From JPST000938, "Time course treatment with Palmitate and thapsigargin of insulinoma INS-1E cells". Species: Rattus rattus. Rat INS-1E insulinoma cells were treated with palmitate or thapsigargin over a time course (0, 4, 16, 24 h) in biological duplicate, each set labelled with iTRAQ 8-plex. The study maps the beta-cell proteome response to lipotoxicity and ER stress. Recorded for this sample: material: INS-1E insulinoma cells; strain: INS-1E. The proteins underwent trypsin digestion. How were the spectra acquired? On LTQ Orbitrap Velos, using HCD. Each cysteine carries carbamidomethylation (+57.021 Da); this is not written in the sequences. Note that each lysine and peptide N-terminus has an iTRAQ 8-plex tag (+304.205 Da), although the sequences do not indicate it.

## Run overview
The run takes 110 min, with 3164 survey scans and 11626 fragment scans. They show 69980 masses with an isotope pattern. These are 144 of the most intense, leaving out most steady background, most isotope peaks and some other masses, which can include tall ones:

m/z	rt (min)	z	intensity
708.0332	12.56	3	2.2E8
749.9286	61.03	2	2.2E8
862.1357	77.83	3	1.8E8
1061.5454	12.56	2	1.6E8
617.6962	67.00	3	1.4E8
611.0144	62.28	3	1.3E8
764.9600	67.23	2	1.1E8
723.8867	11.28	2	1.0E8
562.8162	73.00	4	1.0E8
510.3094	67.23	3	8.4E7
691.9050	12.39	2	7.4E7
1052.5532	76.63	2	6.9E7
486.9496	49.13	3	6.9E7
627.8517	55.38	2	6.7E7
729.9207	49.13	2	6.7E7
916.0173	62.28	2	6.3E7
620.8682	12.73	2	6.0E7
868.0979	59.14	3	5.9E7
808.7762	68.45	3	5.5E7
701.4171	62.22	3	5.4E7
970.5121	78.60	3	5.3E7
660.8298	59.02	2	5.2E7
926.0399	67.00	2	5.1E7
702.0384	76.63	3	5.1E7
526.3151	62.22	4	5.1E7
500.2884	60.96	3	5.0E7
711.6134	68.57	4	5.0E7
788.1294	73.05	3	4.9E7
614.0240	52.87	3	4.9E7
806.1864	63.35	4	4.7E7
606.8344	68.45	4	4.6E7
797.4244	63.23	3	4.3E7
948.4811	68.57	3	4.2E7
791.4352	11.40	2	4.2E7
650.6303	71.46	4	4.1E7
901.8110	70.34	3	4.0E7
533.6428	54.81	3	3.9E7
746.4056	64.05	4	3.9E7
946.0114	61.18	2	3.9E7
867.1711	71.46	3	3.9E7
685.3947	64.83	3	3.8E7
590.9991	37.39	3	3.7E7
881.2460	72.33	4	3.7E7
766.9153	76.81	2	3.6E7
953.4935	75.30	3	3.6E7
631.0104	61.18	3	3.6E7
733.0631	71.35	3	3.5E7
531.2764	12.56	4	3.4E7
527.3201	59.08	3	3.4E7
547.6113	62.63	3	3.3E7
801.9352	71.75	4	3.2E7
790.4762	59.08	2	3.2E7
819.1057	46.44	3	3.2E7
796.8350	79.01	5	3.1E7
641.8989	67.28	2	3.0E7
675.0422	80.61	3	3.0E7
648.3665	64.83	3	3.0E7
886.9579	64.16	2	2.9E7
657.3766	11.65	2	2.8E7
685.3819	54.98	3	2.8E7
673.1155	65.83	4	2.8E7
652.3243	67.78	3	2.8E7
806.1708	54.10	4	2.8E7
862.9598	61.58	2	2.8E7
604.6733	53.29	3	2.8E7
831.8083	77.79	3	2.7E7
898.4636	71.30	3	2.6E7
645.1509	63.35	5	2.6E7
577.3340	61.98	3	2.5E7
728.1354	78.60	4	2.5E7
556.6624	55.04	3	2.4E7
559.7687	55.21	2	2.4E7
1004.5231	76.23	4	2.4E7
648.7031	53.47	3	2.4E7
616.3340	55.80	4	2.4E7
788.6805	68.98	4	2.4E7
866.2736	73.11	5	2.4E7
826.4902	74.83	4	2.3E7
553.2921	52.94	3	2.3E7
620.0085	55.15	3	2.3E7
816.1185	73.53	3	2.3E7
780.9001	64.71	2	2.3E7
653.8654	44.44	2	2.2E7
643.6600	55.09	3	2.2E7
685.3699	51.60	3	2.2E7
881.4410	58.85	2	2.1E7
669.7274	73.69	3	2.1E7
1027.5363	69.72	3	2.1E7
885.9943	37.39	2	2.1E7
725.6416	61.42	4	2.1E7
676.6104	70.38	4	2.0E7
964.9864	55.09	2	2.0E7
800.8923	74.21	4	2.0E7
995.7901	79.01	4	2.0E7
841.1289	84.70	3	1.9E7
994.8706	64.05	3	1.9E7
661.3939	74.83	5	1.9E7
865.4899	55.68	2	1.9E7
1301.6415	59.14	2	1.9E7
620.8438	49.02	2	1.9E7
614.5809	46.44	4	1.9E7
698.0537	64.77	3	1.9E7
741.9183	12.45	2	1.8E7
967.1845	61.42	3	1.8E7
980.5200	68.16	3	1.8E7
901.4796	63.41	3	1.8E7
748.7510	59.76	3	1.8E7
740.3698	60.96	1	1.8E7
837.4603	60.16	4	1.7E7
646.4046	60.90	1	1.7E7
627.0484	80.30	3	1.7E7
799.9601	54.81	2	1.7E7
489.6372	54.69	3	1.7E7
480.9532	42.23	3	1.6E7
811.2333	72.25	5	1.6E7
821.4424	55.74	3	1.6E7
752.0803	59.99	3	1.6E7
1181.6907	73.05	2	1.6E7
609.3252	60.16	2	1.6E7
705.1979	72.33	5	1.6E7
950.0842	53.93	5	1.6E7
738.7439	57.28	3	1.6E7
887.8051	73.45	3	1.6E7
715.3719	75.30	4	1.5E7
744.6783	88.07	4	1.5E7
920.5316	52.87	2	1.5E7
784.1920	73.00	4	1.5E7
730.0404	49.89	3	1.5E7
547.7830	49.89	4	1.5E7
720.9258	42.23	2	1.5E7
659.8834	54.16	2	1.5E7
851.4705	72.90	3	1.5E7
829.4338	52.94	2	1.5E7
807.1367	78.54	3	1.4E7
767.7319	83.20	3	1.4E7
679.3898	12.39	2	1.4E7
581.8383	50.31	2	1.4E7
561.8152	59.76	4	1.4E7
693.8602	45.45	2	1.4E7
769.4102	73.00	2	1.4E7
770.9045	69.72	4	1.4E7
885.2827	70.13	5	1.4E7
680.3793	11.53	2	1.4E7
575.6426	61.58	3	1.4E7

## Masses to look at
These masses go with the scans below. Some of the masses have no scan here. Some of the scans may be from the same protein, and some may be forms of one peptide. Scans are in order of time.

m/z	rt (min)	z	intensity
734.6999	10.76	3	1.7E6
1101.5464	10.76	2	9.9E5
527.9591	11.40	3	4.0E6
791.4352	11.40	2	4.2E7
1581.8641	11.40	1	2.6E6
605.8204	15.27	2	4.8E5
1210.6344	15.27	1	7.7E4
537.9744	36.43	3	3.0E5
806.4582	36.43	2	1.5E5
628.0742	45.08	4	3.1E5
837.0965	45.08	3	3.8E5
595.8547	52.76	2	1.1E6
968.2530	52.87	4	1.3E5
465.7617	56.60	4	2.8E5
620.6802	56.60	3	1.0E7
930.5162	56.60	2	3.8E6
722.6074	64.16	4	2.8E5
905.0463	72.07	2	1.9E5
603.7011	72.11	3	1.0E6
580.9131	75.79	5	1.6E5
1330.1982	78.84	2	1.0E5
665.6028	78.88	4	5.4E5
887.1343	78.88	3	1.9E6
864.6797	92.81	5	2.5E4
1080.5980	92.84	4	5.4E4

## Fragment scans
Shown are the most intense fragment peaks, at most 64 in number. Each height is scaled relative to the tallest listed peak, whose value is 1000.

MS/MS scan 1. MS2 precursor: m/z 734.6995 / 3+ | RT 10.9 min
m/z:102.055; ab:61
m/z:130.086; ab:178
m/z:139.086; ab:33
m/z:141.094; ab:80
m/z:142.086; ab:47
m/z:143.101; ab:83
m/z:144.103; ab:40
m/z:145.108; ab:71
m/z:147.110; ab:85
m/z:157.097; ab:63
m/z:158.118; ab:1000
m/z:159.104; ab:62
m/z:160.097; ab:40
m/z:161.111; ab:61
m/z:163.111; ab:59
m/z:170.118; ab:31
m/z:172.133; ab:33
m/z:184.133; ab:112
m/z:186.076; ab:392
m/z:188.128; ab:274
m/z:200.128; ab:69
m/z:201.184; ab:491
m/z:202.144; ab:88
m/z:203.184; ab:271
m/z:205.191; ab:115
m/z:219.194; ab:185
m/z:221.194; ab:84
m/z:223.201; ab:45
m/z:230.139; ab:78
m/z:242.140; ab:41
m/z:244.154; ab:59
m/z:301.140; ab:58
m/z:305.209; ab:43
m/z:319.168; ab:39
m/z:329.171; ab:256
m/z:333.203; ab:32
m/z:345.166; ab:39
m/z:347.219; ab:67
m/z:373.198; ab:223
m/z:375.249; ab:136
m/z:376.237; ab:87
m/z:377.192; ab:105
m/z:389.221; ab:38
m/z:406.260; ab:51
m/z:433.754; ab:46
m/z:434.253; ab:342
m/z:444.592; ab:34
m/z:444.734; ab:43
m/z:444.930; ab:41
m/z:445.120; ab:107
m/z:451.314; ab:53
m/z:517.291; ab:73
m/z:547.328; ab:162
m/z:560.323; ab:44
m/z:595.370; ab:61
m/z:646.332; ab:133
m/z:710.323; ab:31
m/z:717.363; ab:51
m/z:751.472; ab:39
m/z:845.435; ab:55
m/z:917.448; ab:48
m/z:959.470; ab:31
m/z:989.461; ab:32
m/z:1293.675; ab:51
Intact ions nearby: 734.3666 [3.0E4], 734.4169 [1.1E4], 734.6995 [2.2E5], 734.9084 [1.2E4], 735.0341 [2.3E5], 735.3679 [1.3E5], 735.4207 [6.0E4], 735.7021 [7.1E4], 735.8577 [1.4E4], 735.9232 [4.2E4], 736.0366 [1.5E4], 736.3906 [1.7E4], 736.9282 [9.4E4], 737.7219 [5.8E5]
Assigned peaks:
451.314 → y1+ +K
595.370 → y3+ +GS
751.472 → y4+ +R
376.237 → y4++
433.754 → y5++ +D
1293.675 → y10+
434.253 → b1+ +E
710.323 → b3+ +M[Oxidation]E
517.291 → b2-CH4SO+
646.332 → b3-CH4SO+
717.363 → b4-CH4SO+
845.435 → b5-CH4SO+
959.470 → b7-CH4SO+
406.260 → a1+
102.055 → immonium E
305.209 → whole tag
Match: EM[Oxidation]EAQGGPSEDRGSK
Certainty: good, 90%
Lower-ranked matches: none in contention
Source protein: WD repeat domain 33 (Wdr33, A0ABK0M9S0, Rattus norvegicus)

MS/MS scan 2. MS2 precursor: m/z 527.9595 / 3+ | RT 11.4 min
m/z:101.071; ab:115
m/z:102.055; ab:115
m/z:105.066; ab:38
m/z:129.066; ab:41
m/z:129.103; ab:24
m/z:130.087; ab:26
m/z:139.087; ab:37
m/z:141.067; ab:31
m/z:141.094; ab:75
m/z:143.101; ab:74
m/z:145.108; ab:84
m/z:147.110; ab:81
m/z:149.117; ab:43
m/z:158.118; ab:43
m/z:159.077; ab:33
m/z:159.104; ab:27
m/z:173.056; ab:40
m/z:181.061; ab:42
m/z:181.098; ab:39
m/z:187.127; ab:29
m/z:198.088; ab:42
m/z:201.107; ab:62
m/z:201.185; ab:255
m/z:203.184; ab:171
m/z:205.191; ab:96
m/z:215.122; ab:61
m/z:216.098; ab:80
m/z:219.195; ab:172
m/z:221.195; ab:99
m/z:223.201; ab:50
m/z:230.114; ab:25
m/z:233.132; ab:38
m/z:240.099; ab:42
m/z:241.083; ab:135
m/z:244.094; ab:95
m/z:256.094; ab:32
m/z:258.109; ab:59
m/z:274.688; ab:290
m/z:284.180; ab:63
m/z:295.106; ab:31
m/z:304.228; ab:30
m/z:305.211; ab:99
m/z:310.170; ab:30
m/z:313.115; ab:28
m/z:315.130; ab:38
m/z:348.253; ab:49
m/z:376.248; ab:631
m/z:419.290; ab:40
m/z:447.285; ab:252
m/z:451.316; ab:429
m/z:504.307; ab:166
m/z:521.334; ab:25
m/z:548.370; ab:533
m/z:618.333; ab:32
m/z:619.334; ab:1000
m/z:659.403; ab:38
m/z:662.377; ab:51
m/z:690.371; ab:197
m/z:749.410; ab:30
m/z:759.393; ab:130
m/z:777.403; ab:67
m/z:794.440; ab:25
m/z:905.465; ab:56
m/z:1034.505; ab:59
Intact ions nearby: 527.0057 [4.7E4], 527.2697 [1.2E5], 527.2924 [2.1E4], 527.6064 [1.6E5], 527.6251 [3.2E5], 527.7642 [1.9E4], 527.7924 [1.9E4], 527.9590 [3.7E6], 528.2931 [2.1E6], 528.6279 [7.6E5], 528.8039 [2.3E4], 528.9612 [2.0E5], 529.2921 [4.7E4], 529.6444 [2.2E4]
Assigned peaks:
451.316 → y1+ +K
548.370 → y2+ +P
274.688 → y2++
376.248 → b1+ +A
447.285 → b2+ +A
504.307 → b3+ +G
619.334 → b4+ +D
690.371 → b5+ +A
777.403 → b6+ +S
905.465 → b7+ +Q
1034.505 → b8+ +E
659.403 → y3-H2O+
759.393 → b6-H2O+
348.253 → a1+
419.290 → a2+
662.377 → a5+
749.410 → a6+
129.066 → int. AG
141.067 → int. AS-H2O
159.077 → int. AS
173.056 → int. GD
198.088 → int. SQ-H2O
216.098 → int. SQ
230.114 → int. QE-CO
240.099 → int. QE-H2O
244.094 → int. AGD
258.109 → int. QE
315.130 → int. AGDA
101.071 → immonium Q
102.055 → immonium E
305.211 → whole tag
Match: AAGDASQEPK
Certainty: firm, 99%
Lower-ranked matches: none in contention
Source protein: High mobility group nucleosome-binding domain-containing protein 5 (Hmgn5, B4F777, Rattus norvegicus)

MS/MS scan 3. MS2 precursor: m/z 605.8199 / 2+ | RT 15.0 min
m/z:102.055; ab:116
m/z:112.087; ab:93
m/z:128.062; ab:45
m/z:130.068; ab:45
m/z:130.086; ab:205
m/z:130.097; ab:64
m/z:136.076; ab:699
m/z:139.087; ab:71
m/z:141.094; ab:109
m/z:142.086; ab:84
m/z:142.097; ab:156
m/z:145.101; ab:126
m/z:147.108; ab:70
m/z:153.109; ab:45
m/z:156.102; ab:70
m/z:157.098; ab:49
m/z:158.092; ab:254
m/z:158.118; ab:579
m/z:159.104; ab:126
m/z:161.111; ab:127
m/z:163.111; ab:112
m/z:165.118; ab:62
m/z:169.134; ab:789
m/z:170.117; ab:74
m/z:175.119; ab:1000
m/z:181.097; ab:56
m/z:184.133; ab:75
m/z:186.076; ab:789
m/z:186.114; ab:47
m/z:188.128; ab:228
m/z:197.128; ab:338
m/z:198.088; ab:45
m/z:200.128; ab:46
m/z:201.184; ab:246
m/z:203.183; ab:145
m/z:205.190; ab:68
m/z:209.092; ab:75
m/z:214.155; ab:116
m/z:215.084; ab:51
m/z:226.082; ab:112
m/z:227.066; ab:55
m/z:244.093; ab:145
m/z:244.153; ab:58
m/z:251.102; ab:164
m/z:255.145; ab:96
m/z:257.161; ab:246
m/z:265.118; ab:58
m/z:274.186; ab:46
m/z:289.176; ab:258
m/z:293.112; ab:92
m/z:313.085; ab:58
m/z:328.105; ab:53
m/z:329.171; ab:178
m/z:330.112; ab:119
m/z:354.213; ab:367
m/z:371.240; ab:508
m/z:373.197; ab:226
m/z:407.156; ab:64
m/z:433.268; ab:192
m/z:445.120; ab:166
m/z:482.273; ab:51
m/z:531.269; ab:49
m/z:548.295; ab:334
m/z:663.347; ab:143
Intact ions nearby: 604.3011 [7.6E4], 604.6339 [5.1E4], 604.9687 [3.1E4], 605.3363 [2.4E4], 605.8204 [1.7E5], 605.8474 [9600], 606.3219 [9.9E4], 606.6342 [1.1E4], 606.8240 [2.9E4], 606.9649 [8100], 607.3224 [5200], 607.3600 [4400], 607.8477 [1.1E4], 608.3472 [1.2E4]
Assigned peaks:
175.119 → y1+ +R
274.186 → y2+ +V
371.240 → y3+ +P
663.347 → y5+ +YE
433.268 → b1+ +Q
548.295 → b2+ +D
158.092 → y1-NH3+
257.161 → y2-NH3+
354.213 → y3-NH3+
482.273 → y4-H2O+
531.269 → b2-NH3+
102.055 → immonium E
112.087 → immonium R-NH3
136.076 → immonium Y
Match: QDYEPVR
Certainty: firm, 99%
Lower-ranked matches: none in contention
Source protein: Plasma membrane calcium-transporting ATPase 2 (Atp2b2, P11506, Rattus norvegicus)

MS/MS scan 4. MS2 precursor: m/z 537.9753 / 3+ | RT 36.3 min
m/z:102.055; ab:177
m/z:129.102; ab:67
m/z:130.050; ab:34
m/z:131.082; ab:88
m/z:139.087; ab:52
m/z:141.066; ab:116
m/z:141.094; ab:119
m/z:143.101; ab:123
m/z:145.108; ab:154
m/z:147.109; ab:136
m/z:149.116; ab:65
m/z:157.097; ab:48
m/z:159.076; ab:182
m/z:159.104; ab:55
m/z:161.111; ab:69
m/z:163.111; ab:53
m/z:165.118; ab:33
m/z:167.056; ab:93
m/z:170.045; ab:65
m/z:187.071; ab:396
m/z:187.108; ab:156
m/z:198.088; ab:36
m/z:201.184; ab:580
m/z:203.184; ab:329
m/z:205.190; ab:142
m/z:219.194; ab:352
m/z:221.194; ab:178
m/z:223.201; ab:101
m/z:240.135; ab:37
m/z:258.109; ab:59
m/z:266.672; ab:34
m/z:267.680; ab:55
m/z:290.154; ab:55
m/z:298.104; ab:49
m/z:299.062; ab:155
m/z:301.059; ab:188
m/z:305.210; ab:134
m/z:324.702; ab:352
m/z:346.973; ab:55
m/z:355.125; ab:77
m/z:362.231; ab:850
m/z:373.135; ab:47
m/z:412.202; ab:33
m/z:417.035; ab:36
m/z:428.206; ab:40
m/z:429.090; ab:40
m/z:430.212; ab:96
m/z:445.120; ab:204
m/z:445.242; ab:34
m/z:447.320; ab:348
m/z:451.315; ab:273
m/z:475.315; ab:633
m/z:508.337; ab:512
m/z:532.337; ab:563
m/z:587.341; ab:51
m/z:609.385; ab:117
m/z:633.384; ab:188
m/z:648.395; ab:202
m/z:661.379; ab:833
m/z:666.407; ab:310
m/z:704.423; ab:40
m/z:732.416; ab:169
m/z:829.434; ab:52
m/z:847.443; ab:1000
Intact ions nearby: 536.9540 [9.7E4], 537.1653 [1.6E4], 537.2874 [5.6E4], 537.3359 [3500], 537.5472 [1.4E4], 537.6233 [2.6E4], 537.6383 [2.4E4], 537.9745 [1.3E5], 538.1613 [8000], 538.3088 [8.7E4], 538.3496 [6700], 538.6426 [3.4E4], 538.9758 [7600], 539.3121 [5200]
Assigned peaks:
451.315 → y1+ +K
508.337 → y2+ +G
609.385 → y3+ +T
666.407 → y4+ +G
362.231 → b1+ +G
475.315 → b2+ +L
532.337 → b3+ +G
661.379 → b4+ +E
732.416 → b5+ +A
847.443 → b6+ +D
648.395 → y4-H2O+
324.702 → y4-H2O++
829.434 → b6-H2O+
447.320 → a2+
633.384 → a4+
704.423 → a5+
129.102 → int. VG-CO
131.082 → int. GT-CO
141.066 → int. GT-H2O
157.097 → int. VG
159.076 → int. GT
187.071 → int. GE
258.109 → int. GEA
373.135 → int. GEAD
102.055 → immonium E
305.210 → whole tag
Match: GLGEADVGTGK
Certainty: firm, 99%
Lower-ranked matches: none in contention
Source protein: N-acetylneuraminate (7)9-O-acetyltransferase (Casd1, M0R6Q0, Rattus norvegicus)

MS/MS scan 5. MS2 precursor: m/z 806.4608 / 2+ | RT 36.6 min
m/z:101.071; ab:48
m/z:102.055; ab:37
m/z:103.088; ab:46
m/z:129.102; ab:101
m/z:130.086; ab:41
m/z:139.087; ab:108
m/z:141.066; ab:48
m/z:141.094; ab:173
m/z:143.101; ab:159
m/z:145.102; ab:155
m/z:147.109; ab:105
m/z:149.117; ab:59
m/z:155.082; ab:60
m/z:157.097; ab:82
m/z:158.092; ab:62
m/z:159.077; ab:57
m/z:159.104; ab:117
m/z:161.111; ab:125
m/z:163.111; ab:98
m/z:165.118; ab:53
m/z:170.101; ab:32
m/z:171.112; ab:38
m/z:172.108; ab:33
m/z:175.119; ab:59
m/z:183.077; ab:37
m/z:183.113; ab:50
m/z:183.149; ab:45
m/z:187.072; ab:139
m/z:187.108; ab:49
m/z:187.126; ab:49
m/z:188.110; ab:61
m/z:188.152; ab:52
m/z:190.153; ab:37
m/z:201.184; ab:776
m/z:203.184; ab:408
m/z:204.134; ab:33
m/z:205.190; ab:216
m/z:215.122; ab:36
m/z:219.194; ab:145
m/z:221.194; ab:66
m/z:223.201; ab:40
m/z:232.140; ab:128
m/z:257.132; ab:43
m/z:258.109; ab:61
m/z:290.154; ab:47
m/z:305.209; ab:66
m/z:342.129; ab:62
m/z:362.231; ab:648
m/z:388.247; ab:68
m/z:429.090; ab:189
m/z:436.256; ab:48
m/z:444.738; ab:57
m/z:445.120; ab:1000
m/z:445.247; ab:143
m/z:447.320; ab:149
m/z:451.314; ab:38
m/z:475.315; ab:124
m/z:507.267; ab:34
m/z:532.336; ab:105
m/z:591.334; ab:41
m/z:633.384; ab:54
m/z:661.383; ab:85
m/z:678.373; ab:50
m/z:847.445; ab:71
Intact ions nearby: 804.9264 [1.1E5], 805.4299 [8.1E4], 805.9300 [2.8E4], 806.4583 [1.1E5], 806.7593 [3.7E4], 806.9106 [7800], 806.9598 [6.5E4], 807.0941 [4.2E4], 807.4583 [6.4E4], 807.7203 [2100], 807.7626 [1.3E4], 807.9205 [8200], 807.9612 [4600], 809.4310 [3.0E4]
Same neutral mass as scan 4, in a different charge state and at about the same time. Recurring here: that scan's b1+, b2+, b3+, b4+, b6+ and y1+.
Assigned peaks:
451.314 → y1+ +K
362.231 → b1+ +G
475.315 → b2+ +L
532.336 → b3+ +G
661.383 → b4+ +E
847.445 → b6+ +AD
447.320 → a2+
633.384 → a4+
102.055 → immonium E
305.209 → whole tag
Match: GLGEADVGTGK
Certainty: firm, 99%
Lower-ranked matches: none in contention
Source protein: N-acetylneuraminate (7)9-O-acetyltransferase (Casd1, M0R6Q0, Rattus norvegicus)

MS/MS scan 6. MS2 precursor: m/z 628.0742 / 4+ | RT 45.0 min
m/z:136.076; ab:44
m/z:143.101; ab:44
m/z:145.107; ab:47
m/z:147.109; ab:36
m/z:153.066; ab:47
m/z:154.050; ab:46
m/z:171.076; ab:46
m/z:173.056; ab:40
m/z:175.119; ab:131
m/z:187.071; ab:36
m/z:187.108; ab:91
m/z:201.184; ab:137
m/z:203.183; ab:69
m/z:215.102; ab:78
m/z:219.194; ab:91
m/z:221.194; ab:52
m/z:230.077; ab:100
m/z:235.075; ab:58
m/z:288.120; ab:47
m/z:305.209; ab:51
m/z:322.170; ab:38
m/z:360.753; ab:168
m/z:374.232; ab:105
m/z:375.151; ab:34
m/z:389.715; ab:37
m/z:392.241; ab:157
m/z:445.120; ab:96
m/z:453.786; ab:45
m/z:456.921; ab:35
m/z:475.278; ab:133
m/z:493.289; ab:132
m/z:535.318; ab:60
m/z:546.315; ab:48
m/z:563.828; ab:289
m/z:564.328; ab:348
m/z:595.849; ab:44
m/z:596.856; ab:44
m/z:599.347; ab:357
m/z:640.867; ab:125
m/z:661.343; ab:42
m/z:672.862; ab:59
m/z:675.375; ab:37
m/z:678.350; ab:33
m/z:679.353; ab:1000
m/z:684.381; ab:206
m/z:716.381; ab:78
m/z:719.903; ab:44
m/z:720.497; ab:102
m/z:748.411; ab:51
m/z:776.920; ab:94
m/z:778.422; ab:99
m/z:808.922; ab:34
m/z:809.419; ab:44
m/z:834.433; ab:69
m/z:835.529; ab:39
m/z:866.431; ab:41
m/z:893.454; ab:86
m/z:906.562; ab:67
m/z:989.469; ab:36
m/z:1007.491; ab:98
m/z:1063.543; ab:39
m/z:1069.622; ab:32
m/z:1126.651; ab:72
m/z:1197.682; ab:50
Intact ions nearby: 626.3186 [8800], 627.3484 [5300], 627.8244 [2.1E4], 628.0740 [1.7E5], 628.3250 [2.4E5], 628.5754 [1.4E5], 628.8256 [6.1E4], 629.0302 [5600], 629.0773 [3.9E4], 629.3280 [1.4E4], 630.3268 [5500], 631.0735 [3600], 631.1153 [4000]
Assigned peaks:
175.119 → y1+ +R
720.497 → y3+ +LK
360.753 → y3++
835.529 → y4+ +D
906.562 → y5+ +A
453.786 → y5++
1069.622 → y6+ +Y
535.318 → y6++
1126.651 → y7+ +G
563.828 → y7++
1197.682 → y8+ +A
599.347 → y8++
672.862 → y9++ +M[Oxidation]
716.381 → y10++ +S
808.922 → y13++ +GGA
866.431 → y14++ +D
392.241 → b1+ +S
493.289 → b2+ +T
564.328 → b3+ +A
679.353 → b4+ +D
778.422 → b5+ +V
893.454 → b6+ +D
1007.491 → b8+ +GG
640.867 → y9-CH4SO++
684.381 → y10-CH4SO++
776.920 → y13-CH4SO++
834.433 → y14-CH4SO++
475.278 → b2-H2O+
546.315 → b3-H2O+
661.343 → b4-H2O+
989.469 → b8-H2O+
173.056 → int. DG
187.071 → int. AD
187.108 → int. DV-CO
215.102 → int. DV
230.077 → int. DGG
235.075 → int. SM[Oxidation]
288.120 → int. TAD
136.076 → immonium Y
305.209 → whole tag
809.419 → y13++ M+1
Match: STADVDGGASM[Oxidation]AGYADLKR
Certainty: firm, 99%
Lower-ranked matches: none in contention
Source protein: Ccdc126 protein (Ccdc126, F7ERE0, Rattus norvegicus)

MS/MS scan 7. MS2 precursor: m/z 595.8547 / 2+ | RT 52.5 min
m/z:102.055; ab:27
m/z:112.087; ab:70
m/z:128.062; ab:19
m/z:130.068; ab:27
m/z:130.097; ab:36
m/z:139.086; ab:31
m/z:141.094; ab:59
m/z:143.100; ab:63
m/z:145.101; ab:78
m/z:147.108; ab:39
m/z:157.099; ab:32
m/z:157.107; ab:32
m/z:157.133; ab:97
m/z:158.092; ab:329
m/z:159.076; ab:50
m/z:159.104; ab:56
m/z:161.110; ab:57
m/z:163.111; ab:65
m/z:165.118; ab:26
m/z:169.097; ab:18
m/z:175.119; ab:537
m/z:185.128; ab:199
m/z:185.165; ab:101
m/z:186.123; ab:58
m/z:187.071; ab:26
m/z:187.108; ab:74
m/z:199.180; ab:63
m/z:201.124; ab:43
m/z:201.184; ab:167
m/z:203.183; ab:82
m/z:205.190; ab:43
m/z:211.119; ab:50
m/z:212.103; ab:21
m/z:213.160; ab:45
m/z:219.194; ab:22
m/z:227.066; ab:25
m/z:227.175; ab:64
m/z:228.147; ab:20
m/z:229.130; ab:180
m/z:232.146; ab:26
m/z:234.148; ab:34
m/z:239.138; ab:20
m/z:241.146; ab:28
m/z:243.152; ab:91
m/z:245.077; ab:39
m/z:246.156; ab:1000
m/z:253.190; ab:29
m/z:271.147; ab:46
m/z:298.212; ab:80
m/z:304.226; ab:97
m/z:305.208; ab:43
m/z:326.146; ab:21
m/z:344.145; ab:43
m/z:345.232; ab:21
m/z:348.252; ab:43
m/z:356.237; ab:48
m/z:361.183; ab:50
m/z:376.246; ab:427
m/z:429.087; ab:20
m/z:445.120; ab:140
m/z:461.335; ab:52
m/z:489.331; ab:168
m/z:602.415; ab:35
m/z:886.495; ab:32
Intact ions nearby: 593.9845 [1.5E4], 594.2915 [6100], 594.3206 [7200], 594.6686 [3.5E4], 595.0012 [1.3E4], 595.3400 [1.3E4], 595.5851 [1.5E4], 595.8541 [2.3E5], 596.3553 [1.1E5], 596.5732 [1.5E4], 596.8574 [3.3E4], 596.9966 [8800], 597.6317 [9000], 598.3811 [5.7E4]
Assigned peaks:
175.119 → y1+ +R
246.156 → y2+ +A
361.183 → y3+ +D
376.246 → b1+ +A
489.331 → b2+ +L
602.415 → b3+ +L
157.107 → y1-H2O+
158.092 → y1-NH3+
228.147 → y2-H2O+
229.130 → y2-NH3+
348.252 → a1+
461.335 → a2+
159.076 → int. DA-CO
185.165 → int. LV-CO
187.071 → int. DA
199.180 → int. LL-CO
213.160 → int. LV
227.066 → int. ED-H2O
227.175 → int. LL
245.077 → int. ED
344.145 → int. VED
102.055 → immonium E
112.087 → immonium R-NH3
305.208 → whole tag
Match: ALLVEDAR
Certainty: firm, 99%
Lower-ranked matches: none in contention
Source protein: FAST kinase domain-containing protein 4 (Tbrg4, Q5M9G9, Rattus norvegicus)

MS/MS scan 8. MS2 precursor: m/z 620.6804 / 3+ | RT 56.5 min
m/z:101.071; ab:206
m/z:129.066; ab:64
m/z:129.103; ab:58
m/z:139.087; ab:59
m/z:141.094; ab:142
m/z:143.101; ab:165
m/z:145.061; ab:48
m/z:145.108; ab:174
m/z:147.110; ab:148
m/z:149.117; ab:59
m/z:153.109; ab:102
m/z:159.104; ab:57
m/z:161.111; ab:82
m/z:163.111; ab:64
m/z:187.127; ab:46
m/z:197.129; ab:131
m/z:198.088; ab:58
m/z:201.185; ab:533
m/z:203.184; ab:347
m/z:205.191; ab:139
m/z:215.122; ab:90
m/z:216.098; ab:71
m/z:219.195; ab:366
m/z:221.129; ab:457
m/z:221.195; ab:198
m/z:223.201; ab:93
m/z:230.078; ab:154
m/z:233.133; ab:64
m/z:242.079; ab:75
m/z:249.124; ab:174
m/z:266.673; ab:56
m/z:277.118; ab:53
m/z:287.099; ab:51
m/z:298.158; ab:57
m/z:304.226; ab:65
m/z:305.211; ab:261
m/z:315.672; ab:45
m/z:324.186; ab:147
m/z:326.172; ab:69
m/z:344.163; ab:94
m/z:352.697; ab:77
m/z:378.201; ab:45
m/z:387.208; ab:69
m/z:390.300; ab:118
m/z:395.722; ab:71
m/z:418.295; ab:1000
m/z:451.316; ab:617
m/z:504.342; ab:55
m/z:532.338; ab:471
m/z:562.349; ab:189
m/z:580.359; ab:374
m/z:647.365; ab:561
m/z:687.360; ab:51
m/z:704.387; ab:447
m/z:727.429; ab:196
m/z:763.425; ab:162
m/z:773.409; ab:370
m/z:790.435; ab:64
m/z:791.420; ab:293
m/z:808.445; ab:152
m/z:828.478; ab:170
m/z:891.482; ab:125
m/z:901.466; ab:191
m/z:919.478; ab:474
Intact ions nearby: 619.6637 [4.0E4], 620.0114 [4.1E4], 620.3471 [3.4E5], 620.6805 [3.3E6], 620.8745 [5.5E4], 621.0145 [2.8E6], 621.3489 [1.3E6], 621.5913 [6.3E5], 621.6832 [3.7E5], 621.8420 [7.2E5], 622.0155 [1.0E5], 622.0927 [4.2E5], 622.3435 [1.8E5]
Assigned peaks:
451.316 → y1+ +K
580.359 → y2+ +E
727.429 → y3+ +F
828.478 → y4+ +T
418.295 → b1+ +L
532.338 → b2+ +N
647.365 → b3+ +D
704.387 → b4+ +G
791.420 → b5+ +S
919.478 → b6+ +Q
562.349 → y2-H2O+
687.360 → b4-NH3+
773.409 → b5-H2O+
901.466 → b6-H2O+
390.300 → a1+
504.342 → a2+
763.425 → a5+
891.482 → a6+
145.061 → int. GS
198.088 → int. SQ-H2O
216.098 → int. SQ
221.129 → int. TF-CO
230.078 → int. ND
249.124 → int. TF
277.118 → int. FE
287.099 → int. NDG
101.071 → immonium Q
305.211 → whole tag
Match: LNDGSQITFEK
Certainty: firm, 99%
Lower-ranked matches: none in contention
Source protein: Apoptosis-inducing factor 1, mitochondrial (Aifm1, Q9JM53, Rattus norvegicus)

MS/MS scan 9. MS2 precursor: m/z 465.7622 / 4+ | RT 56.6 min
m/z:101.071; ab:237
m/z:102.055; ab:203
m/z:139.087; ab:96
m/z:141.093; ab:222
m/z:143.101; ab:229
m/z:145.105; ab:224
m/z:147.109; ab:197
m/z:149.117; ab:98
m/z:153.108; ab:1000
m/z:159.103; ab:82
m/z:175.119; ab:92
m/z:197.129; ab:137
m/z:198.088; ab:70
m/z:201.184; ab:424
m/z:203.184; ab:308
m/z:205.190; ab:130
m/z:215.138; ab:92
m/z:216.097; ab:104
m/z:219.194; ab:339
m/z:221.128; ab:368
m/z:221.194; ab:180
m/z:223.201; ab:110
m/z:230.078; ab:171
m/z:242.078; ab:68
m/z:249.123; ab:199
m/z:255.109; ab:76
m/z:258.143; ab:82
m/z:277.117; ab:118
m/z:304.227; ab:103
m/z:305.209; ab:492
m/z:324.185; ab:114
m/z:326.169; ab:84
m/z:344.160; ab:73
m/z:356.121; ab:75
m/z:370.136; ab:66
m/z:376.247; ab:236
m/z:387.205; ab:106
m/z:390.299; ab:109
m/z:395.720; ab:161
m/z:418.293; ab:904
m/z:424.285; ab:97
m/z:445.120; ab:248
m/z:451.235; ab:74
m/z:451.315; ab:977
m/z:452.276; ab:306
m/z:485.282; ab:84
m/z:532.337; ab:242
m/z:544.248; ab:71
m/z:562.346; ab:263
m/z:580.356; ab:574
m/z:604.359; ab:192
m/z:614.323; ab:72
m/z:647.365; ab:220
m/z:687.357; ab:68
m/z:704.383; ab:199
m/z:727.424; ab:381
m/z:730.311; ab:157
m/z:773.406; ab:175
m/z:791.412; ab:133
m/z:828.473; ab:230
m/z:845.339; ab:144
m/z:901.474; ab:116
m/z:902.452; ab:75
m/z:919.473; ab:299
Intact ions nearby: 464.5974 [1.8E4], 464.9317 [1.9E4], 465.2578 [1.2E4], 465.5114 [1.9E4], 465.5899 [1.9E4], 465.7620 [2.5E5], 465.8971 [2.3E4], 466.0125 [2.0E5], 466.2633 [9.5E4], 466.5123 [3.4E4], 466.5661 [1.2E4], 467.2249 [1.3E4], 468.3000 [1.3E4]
The same neutral mass as scan 8, at another charge and at about the same time. Recurring here: scan 8's b3+, b4+, b5+, b6+, y1+, y2+, y3+ and y4+.
Assigned peaks:
451.315 → y1+ +K
580.356 → y2+ +E
727.424 → y3+ +F
828.473 → y4+ +T
418.293 → b1+ +L
532.337 → b2+ +N
647.365 → b3+ +D
704.383 → b4+ +G
791.412 → b5+ +S
919.473 → b6+ +Q
562.346 → y2-H2O+
687.357 → b4-NH3+
773.406 → b5-H2O+
902.452 → b6-NH3+
390.299 → a1+
101.071 → immonium Q
102.055 → immonium E
305.209 → whole tag
Match: LNDGSQITFEK
Certainty: firm, 99%
Lower-ranked matches: none in contention
Source protein: Apoptosis-inducing factor 1, mitochondrial (Aifm1, Q9JM53, Rattus norvegicus)

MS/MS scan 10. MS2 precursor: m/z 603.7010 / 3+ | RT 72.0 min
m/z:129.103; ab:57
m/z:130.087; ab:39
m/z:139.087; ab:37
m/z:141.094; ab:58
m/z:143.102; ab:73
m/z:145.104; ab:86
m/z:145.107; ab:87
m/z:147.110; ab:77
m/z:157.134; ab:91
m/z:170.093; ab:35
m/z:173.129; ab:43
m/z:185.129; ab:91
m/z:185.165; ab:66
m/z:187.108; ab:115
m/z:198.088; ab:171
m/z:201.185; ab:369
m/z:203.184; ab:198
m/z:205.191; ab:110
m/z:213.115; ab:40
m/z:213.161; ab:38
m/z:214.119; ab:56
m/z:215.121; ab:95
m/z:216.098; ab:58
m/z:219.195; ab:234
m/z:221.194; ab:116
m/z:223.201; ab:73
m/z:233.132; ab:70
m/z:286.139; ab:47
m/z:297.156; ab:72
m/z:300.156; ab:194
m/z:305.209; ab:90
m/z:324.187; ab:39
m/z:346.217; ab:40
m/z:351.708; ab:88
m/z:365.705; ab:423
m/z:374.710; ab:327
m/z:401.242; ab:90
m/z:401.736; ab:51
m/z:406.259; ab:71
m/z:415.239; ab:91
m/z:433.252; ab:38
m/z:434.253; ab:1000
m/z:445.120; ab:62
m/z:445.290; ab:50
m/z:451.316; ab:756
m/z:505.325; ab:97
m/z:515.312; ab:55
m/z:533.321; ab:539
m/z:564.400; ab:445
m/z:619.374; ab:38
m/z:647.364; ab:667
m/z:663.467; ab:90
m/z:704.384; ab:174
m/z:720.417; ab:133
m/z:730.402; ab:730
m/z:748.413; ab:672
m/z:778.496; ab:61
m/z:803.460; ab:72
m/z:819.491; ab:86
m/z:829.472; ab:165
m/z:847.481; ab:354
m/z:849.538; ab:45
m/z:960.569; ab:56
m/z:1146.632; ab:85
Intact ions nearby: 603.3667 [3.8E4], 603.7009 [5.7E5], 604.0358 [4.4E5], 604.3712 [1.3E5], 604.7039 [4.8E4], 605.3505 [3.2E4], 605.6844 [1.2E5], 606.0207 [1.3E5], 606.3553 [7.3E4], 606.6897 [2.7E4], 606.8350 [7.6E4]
Assigned peaks:
451.316 → y1+ +K
564.400 → y2+ +I
663.467 → y3+ +V
778.496 → y4+ +D
849.538 → y5+ +A
434.253 → b1+ +E
533.321 → b2+ +V
647.364 → b3+ +N
748.413 → b4+ +T
847.481 → b5+ +V
960.569 → b6+ +L
1146.632 → b8+ +AD
515.312 → b2-H2O+
730.402 → b4-H2O+
829.472 → b5-H2O+
406.259 → a1+
505.325 → a2+
619.374 → a3+
720.417 → a4+
819.491 → a5+
157.134 → int. LA-CO
185.129 → int. LA
185.165 → int. VL-CO
198.088 → int. NT-H2O
213.161 → int. VL
214.119 → int. VN
216.098 → int. NT
286.139 → int. ADV
300.156 → int. LAD
305.209 → whole tag
Match: EVNTVLADVIK
Certainty: firm, 99%
Lower-ranked matches: none in contention
Source protein: VPS35 endosomal protein-sorting factor-like (Vps35l, Q5XI83, Rattus norvegicus)

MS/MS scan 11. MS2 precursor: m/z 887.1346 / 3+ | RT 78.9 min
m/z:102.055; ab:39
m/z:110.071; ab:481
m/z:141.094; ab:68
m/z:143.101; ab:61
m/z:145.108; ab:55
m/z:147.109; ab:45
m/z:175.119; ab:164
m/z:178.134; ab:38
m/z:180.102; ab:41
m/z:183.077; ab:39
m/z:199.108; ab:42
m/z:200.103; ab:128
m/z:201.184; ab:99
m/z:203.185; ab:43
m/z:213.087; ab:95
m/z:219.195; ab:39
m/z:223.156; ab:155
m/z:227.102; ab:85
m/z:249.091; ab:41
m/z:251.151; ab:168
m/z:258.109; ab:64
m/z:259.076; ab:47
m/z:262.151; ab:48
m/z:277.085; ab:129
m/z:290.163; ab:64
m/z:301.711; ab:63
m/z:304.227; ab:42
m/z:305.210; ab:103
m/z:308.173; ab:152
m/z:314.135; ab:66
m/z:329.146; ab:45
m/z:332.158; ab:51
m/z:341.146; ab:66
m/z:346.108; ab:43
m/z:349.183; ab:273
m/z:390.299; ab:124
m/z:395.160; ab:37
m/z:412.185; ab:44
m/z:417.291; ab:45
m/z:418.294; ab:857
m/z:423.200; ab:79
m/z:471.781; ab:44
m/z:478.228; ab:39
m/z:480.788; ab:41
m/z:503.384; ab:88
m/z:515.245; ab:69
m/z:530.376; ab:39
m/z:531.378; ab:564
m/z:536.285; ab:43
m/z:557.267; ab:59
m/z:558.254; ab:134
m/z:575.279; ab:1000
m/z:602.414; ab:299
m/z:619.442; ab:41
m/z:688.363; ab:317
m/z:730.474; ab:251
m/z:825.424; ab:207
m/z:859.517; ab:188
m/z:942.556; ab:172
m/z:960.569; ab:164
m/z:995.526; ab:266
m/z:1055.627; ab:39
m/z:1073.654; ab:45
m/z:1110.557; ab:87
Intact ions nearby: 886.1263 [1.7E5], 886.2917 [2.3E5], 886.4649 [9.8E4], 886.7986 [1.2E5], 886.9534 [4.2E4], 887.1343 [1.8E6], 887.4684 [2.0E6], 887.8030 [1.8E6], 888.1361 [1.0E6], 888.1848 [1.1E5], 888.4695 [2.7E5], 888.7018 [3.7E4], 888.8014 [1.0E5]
Assigned peaks:
175.119 → y1+ +R
262.151 → y2+ +S
349.183 → y3+ +S
478.228 → y4+ +E
575.279 → y5+ +P
688.363 → y6+ +L
825.424 → y7+ +H
995.526 → y9+ +GL
1110.557 → y10+ +D
418.294 → b1+ +L
531.378 → b2+ +I
602.414 → b3+ +A
730.474 → b4+ +Q
859.517 → b5+ +E
960.569 → b6+ +T
1073.654 → b7+ +I
332.158 → y3-NH3+
557.267 → y5-H2O+
558.254 → y5-NH3+
942.556 → b6-H2O+
1055.627 → b7-H2O+
390.299 → a1+
503.384 → a2+
199.108 → int. PE-CO
200.103 → int. AQ
223.156 → int. LH-CO
227.102 → int. PE
249.091 → int. M[Oxidation]E-CO
251.151 → int. LH
258.109 → int. QE
259.076 → int. M[Oxidation]E-H2O
277.085 → int. M[Oxidation]E
308.173 → int. GLH
314.135 → int. PES
329.146 → int. AQE
423.200 → int. DGLH
102.055 → immonium E
110.071 → immonium H
305.210 → whole tag
Match: LIAQETIM[Oxidation]ESLDGLHLPESSR
Certainty: firm, 99%
Lower-ranked matches: none in contention
Source protein: N-acetylneuraminate (7)9-O-acetyltransferase (Casd1, M0R6Q0, Rattus norvegicus)

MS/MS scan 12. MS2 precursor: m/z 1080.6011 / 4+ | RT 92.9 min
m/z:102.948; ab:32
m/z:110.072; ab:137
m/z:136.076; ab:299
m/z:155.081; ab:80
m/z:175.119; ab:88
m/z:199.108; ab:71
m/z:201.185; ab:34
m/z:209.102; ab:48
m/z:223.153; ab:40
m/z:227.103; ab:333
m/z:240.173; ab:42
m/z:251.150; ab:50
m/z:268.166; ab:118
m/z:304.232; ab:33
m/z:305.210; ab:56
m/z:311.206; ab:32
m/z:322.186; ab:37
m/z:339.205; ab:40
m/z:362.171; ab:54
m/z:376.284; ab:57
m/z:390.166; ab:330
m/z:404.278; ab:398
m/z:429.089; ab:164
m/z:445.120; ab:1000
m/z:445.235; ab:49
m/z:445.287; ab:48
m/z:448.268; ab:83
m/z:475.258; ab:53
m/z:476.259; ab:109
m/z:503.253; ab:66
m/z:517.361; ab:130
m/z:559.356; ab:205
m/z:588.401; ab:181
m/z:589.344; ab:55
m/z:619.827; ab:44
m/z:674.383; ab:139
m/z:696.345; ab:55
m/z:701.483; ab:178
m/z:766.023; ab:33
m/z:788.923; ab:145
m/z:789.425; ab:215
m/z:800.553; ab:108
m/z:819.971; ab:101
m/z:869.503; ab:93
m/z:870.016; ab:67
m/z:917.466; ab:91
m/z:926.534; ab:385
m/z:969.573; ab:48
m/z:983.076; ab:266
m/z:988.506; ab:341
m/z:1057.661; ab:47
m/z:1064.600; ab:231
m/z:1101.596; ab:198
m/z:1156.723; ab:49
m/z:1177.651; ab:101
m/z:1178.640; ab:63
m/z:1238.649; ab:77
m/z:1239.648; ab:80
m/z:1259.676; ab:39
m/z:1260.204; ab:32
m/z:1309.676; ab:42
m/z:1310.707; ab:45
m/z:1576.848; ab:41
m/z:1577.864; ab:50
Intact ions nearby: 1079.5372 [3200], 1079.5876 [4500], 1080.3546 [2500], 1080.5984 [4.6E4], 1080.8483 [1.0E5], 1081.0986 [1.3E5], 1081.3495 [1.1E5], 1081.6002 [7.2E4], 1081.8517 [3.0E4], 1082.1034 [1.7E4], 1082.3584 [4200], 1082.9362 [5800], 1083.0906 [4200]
Assigned peaks:
175.119 → y1+ +R
559.356 → y5+
674.383 → y6+ +D
917.466 → y8+ +QD
988.506 → y9+ +A
1101.596 → y10+ +L
1238.649 → y11+ +H
619.827 → y11++
1309.676 → y12+ +A
1576.848 → y15+ +PGI
788.923 → y15++
404.278 → b1+ +V
517.361 → b2+ +L
588.401 → b3+ +A
701.483 → b4+ +L
800.553 → b5+ +V
1057.661 → b7+ +QE
1156.723 → b8+ +V
819.971 → b12++
869.503 → b13++ +V
926.534 → b14++ +N
983.076 → b15++ +I
1064.600 → b16++ +Y
1177.651 → b18++ +PE
376.284 → a1+
155.081 → int. PG
199.108 → int. PE-CO
209.102 → int. AH
223.153 → int. HL-CO
227.103 → int. PE
251.150 → int. HL
268.166 → int. LPG
322.186 → int. IAH
339.205 → int. PGIA
390.166 → int. YPE
476.259 → int. PGIAH
503.253 → int. IYPE
589.344 → int. PGIAHL
696.345 → int. PRNDVN
110.072 → immonium H
136.076 → immonium Y
305.210 → whole tag
789.425 → y15++ M+1
870.016 → b13++ M+1
1239.648 → y11+ M+1
1577.864 → y15+ M+1
Match: VLALVQEVPRNDVNIYPEYILPGIAHLAQDDATIVR
Certainty: firm, 99%
Lower-ranked matches: none in contention
Source protein: Phosphoinositide 3-kinase regulatory subunit 4 (Pik3r4, P0C0R5, Rattus norvegicus)

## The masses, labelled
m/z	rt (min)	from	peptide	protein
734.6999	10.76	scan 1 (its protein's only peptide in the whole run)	EM[Oxidation]EAQGGPSEDRGSK	Wdr33 (rests on one peptide)
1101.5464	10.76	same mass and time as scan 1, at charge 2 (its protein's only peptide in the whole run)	EM[Oxidation]EAQGGPSEDRGSK	Wdr33 (rests on one peptide)
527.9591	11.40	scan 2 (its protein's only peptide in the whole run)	AAGDASQEPK	Hmgn5 (rests on one peptide)
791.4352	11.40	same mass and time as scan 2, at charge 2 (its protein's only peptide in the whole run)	AAGDASQEPK	Hmgn5 (rests on one peptide)
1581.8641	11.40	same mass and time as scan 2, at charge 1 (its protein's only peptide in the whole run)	AAGDASQEPK	Hmgn5 (rests on one peptide)
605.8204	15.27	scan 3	QDYEPVR	Atp2b2
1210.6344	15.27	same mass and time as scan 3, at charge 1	QDYEPVR	Atp2b2
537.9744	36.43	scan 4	GLGEADVGTGK	Casd1
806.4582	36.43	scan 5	GLGEADVGTGK	Casd1
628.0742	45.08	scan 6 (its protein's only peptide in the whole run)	STADVDGGASM[Oxidation]AGYADLKR	Ccdc126 (rests on one peptide)
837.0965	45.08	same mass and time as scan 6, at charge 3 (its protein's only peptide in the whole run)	STADVDGGASM[Oxidation]AGYADLKR	Ccdc126 (rests on one peptide)
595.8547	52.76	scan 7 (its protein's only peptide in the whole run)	ALLVEDAR	Tbrg4 (rests on one peptide)
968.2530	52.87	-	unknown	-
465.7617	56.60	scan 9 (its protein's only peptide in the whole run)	LNDGSQITFEK	Aifm1 (rests on one peptide)
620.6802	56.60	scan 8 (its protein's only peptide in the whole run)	LNDGSQITFEK	Aifm1 (rests on one peptide)
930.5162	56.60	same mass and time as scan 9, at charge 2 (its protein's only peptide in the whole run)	LNDGSQITFEK	Aifm1 (rests on one peptide)
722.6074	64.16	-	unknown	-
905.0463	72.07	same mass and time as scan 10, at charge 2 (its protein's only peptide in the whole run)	EVNTVLADVIK	Vps35l (rests on one peptide)
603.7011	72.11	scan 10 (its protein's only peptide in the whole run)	EVNTVLADVIK	Vps35l (rests on one peptide)
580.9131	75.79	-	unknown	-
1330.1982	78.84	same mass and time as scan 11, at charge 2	LIAQETIM[Oxidation]ESLDGLHLPESSR	Casd1
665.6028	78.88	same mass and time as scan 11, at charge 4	LIAQETIM[Oxidation]ESLDGLHLPESSR	Casd1
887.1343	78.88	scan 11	LIAQETIM[Oxidation]ESLDGLHLPESSR	Casd1
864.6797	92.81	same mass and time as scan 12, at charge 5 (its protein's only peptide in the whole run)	VLALVQEVPRNDVNIYPEYILPGIAHLAQDDATIVR	Pik3r4 (rests on one peptide)
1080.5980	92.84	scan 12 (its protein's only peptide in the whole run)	VLALVQEVPRNDVNIYPEYILPGIAHLAQDDATIVR	Pik3r4 (rests on one peptide)

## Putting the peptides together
- Scans 4, 5 and 11: 2 peptides of N-acetylneuraminate (7)9-O-acetyltransferase (Casd1, M0R6Q0, Rattus norvegicus). These scans cover residues 71-81 and 397-417 of its 935 residues.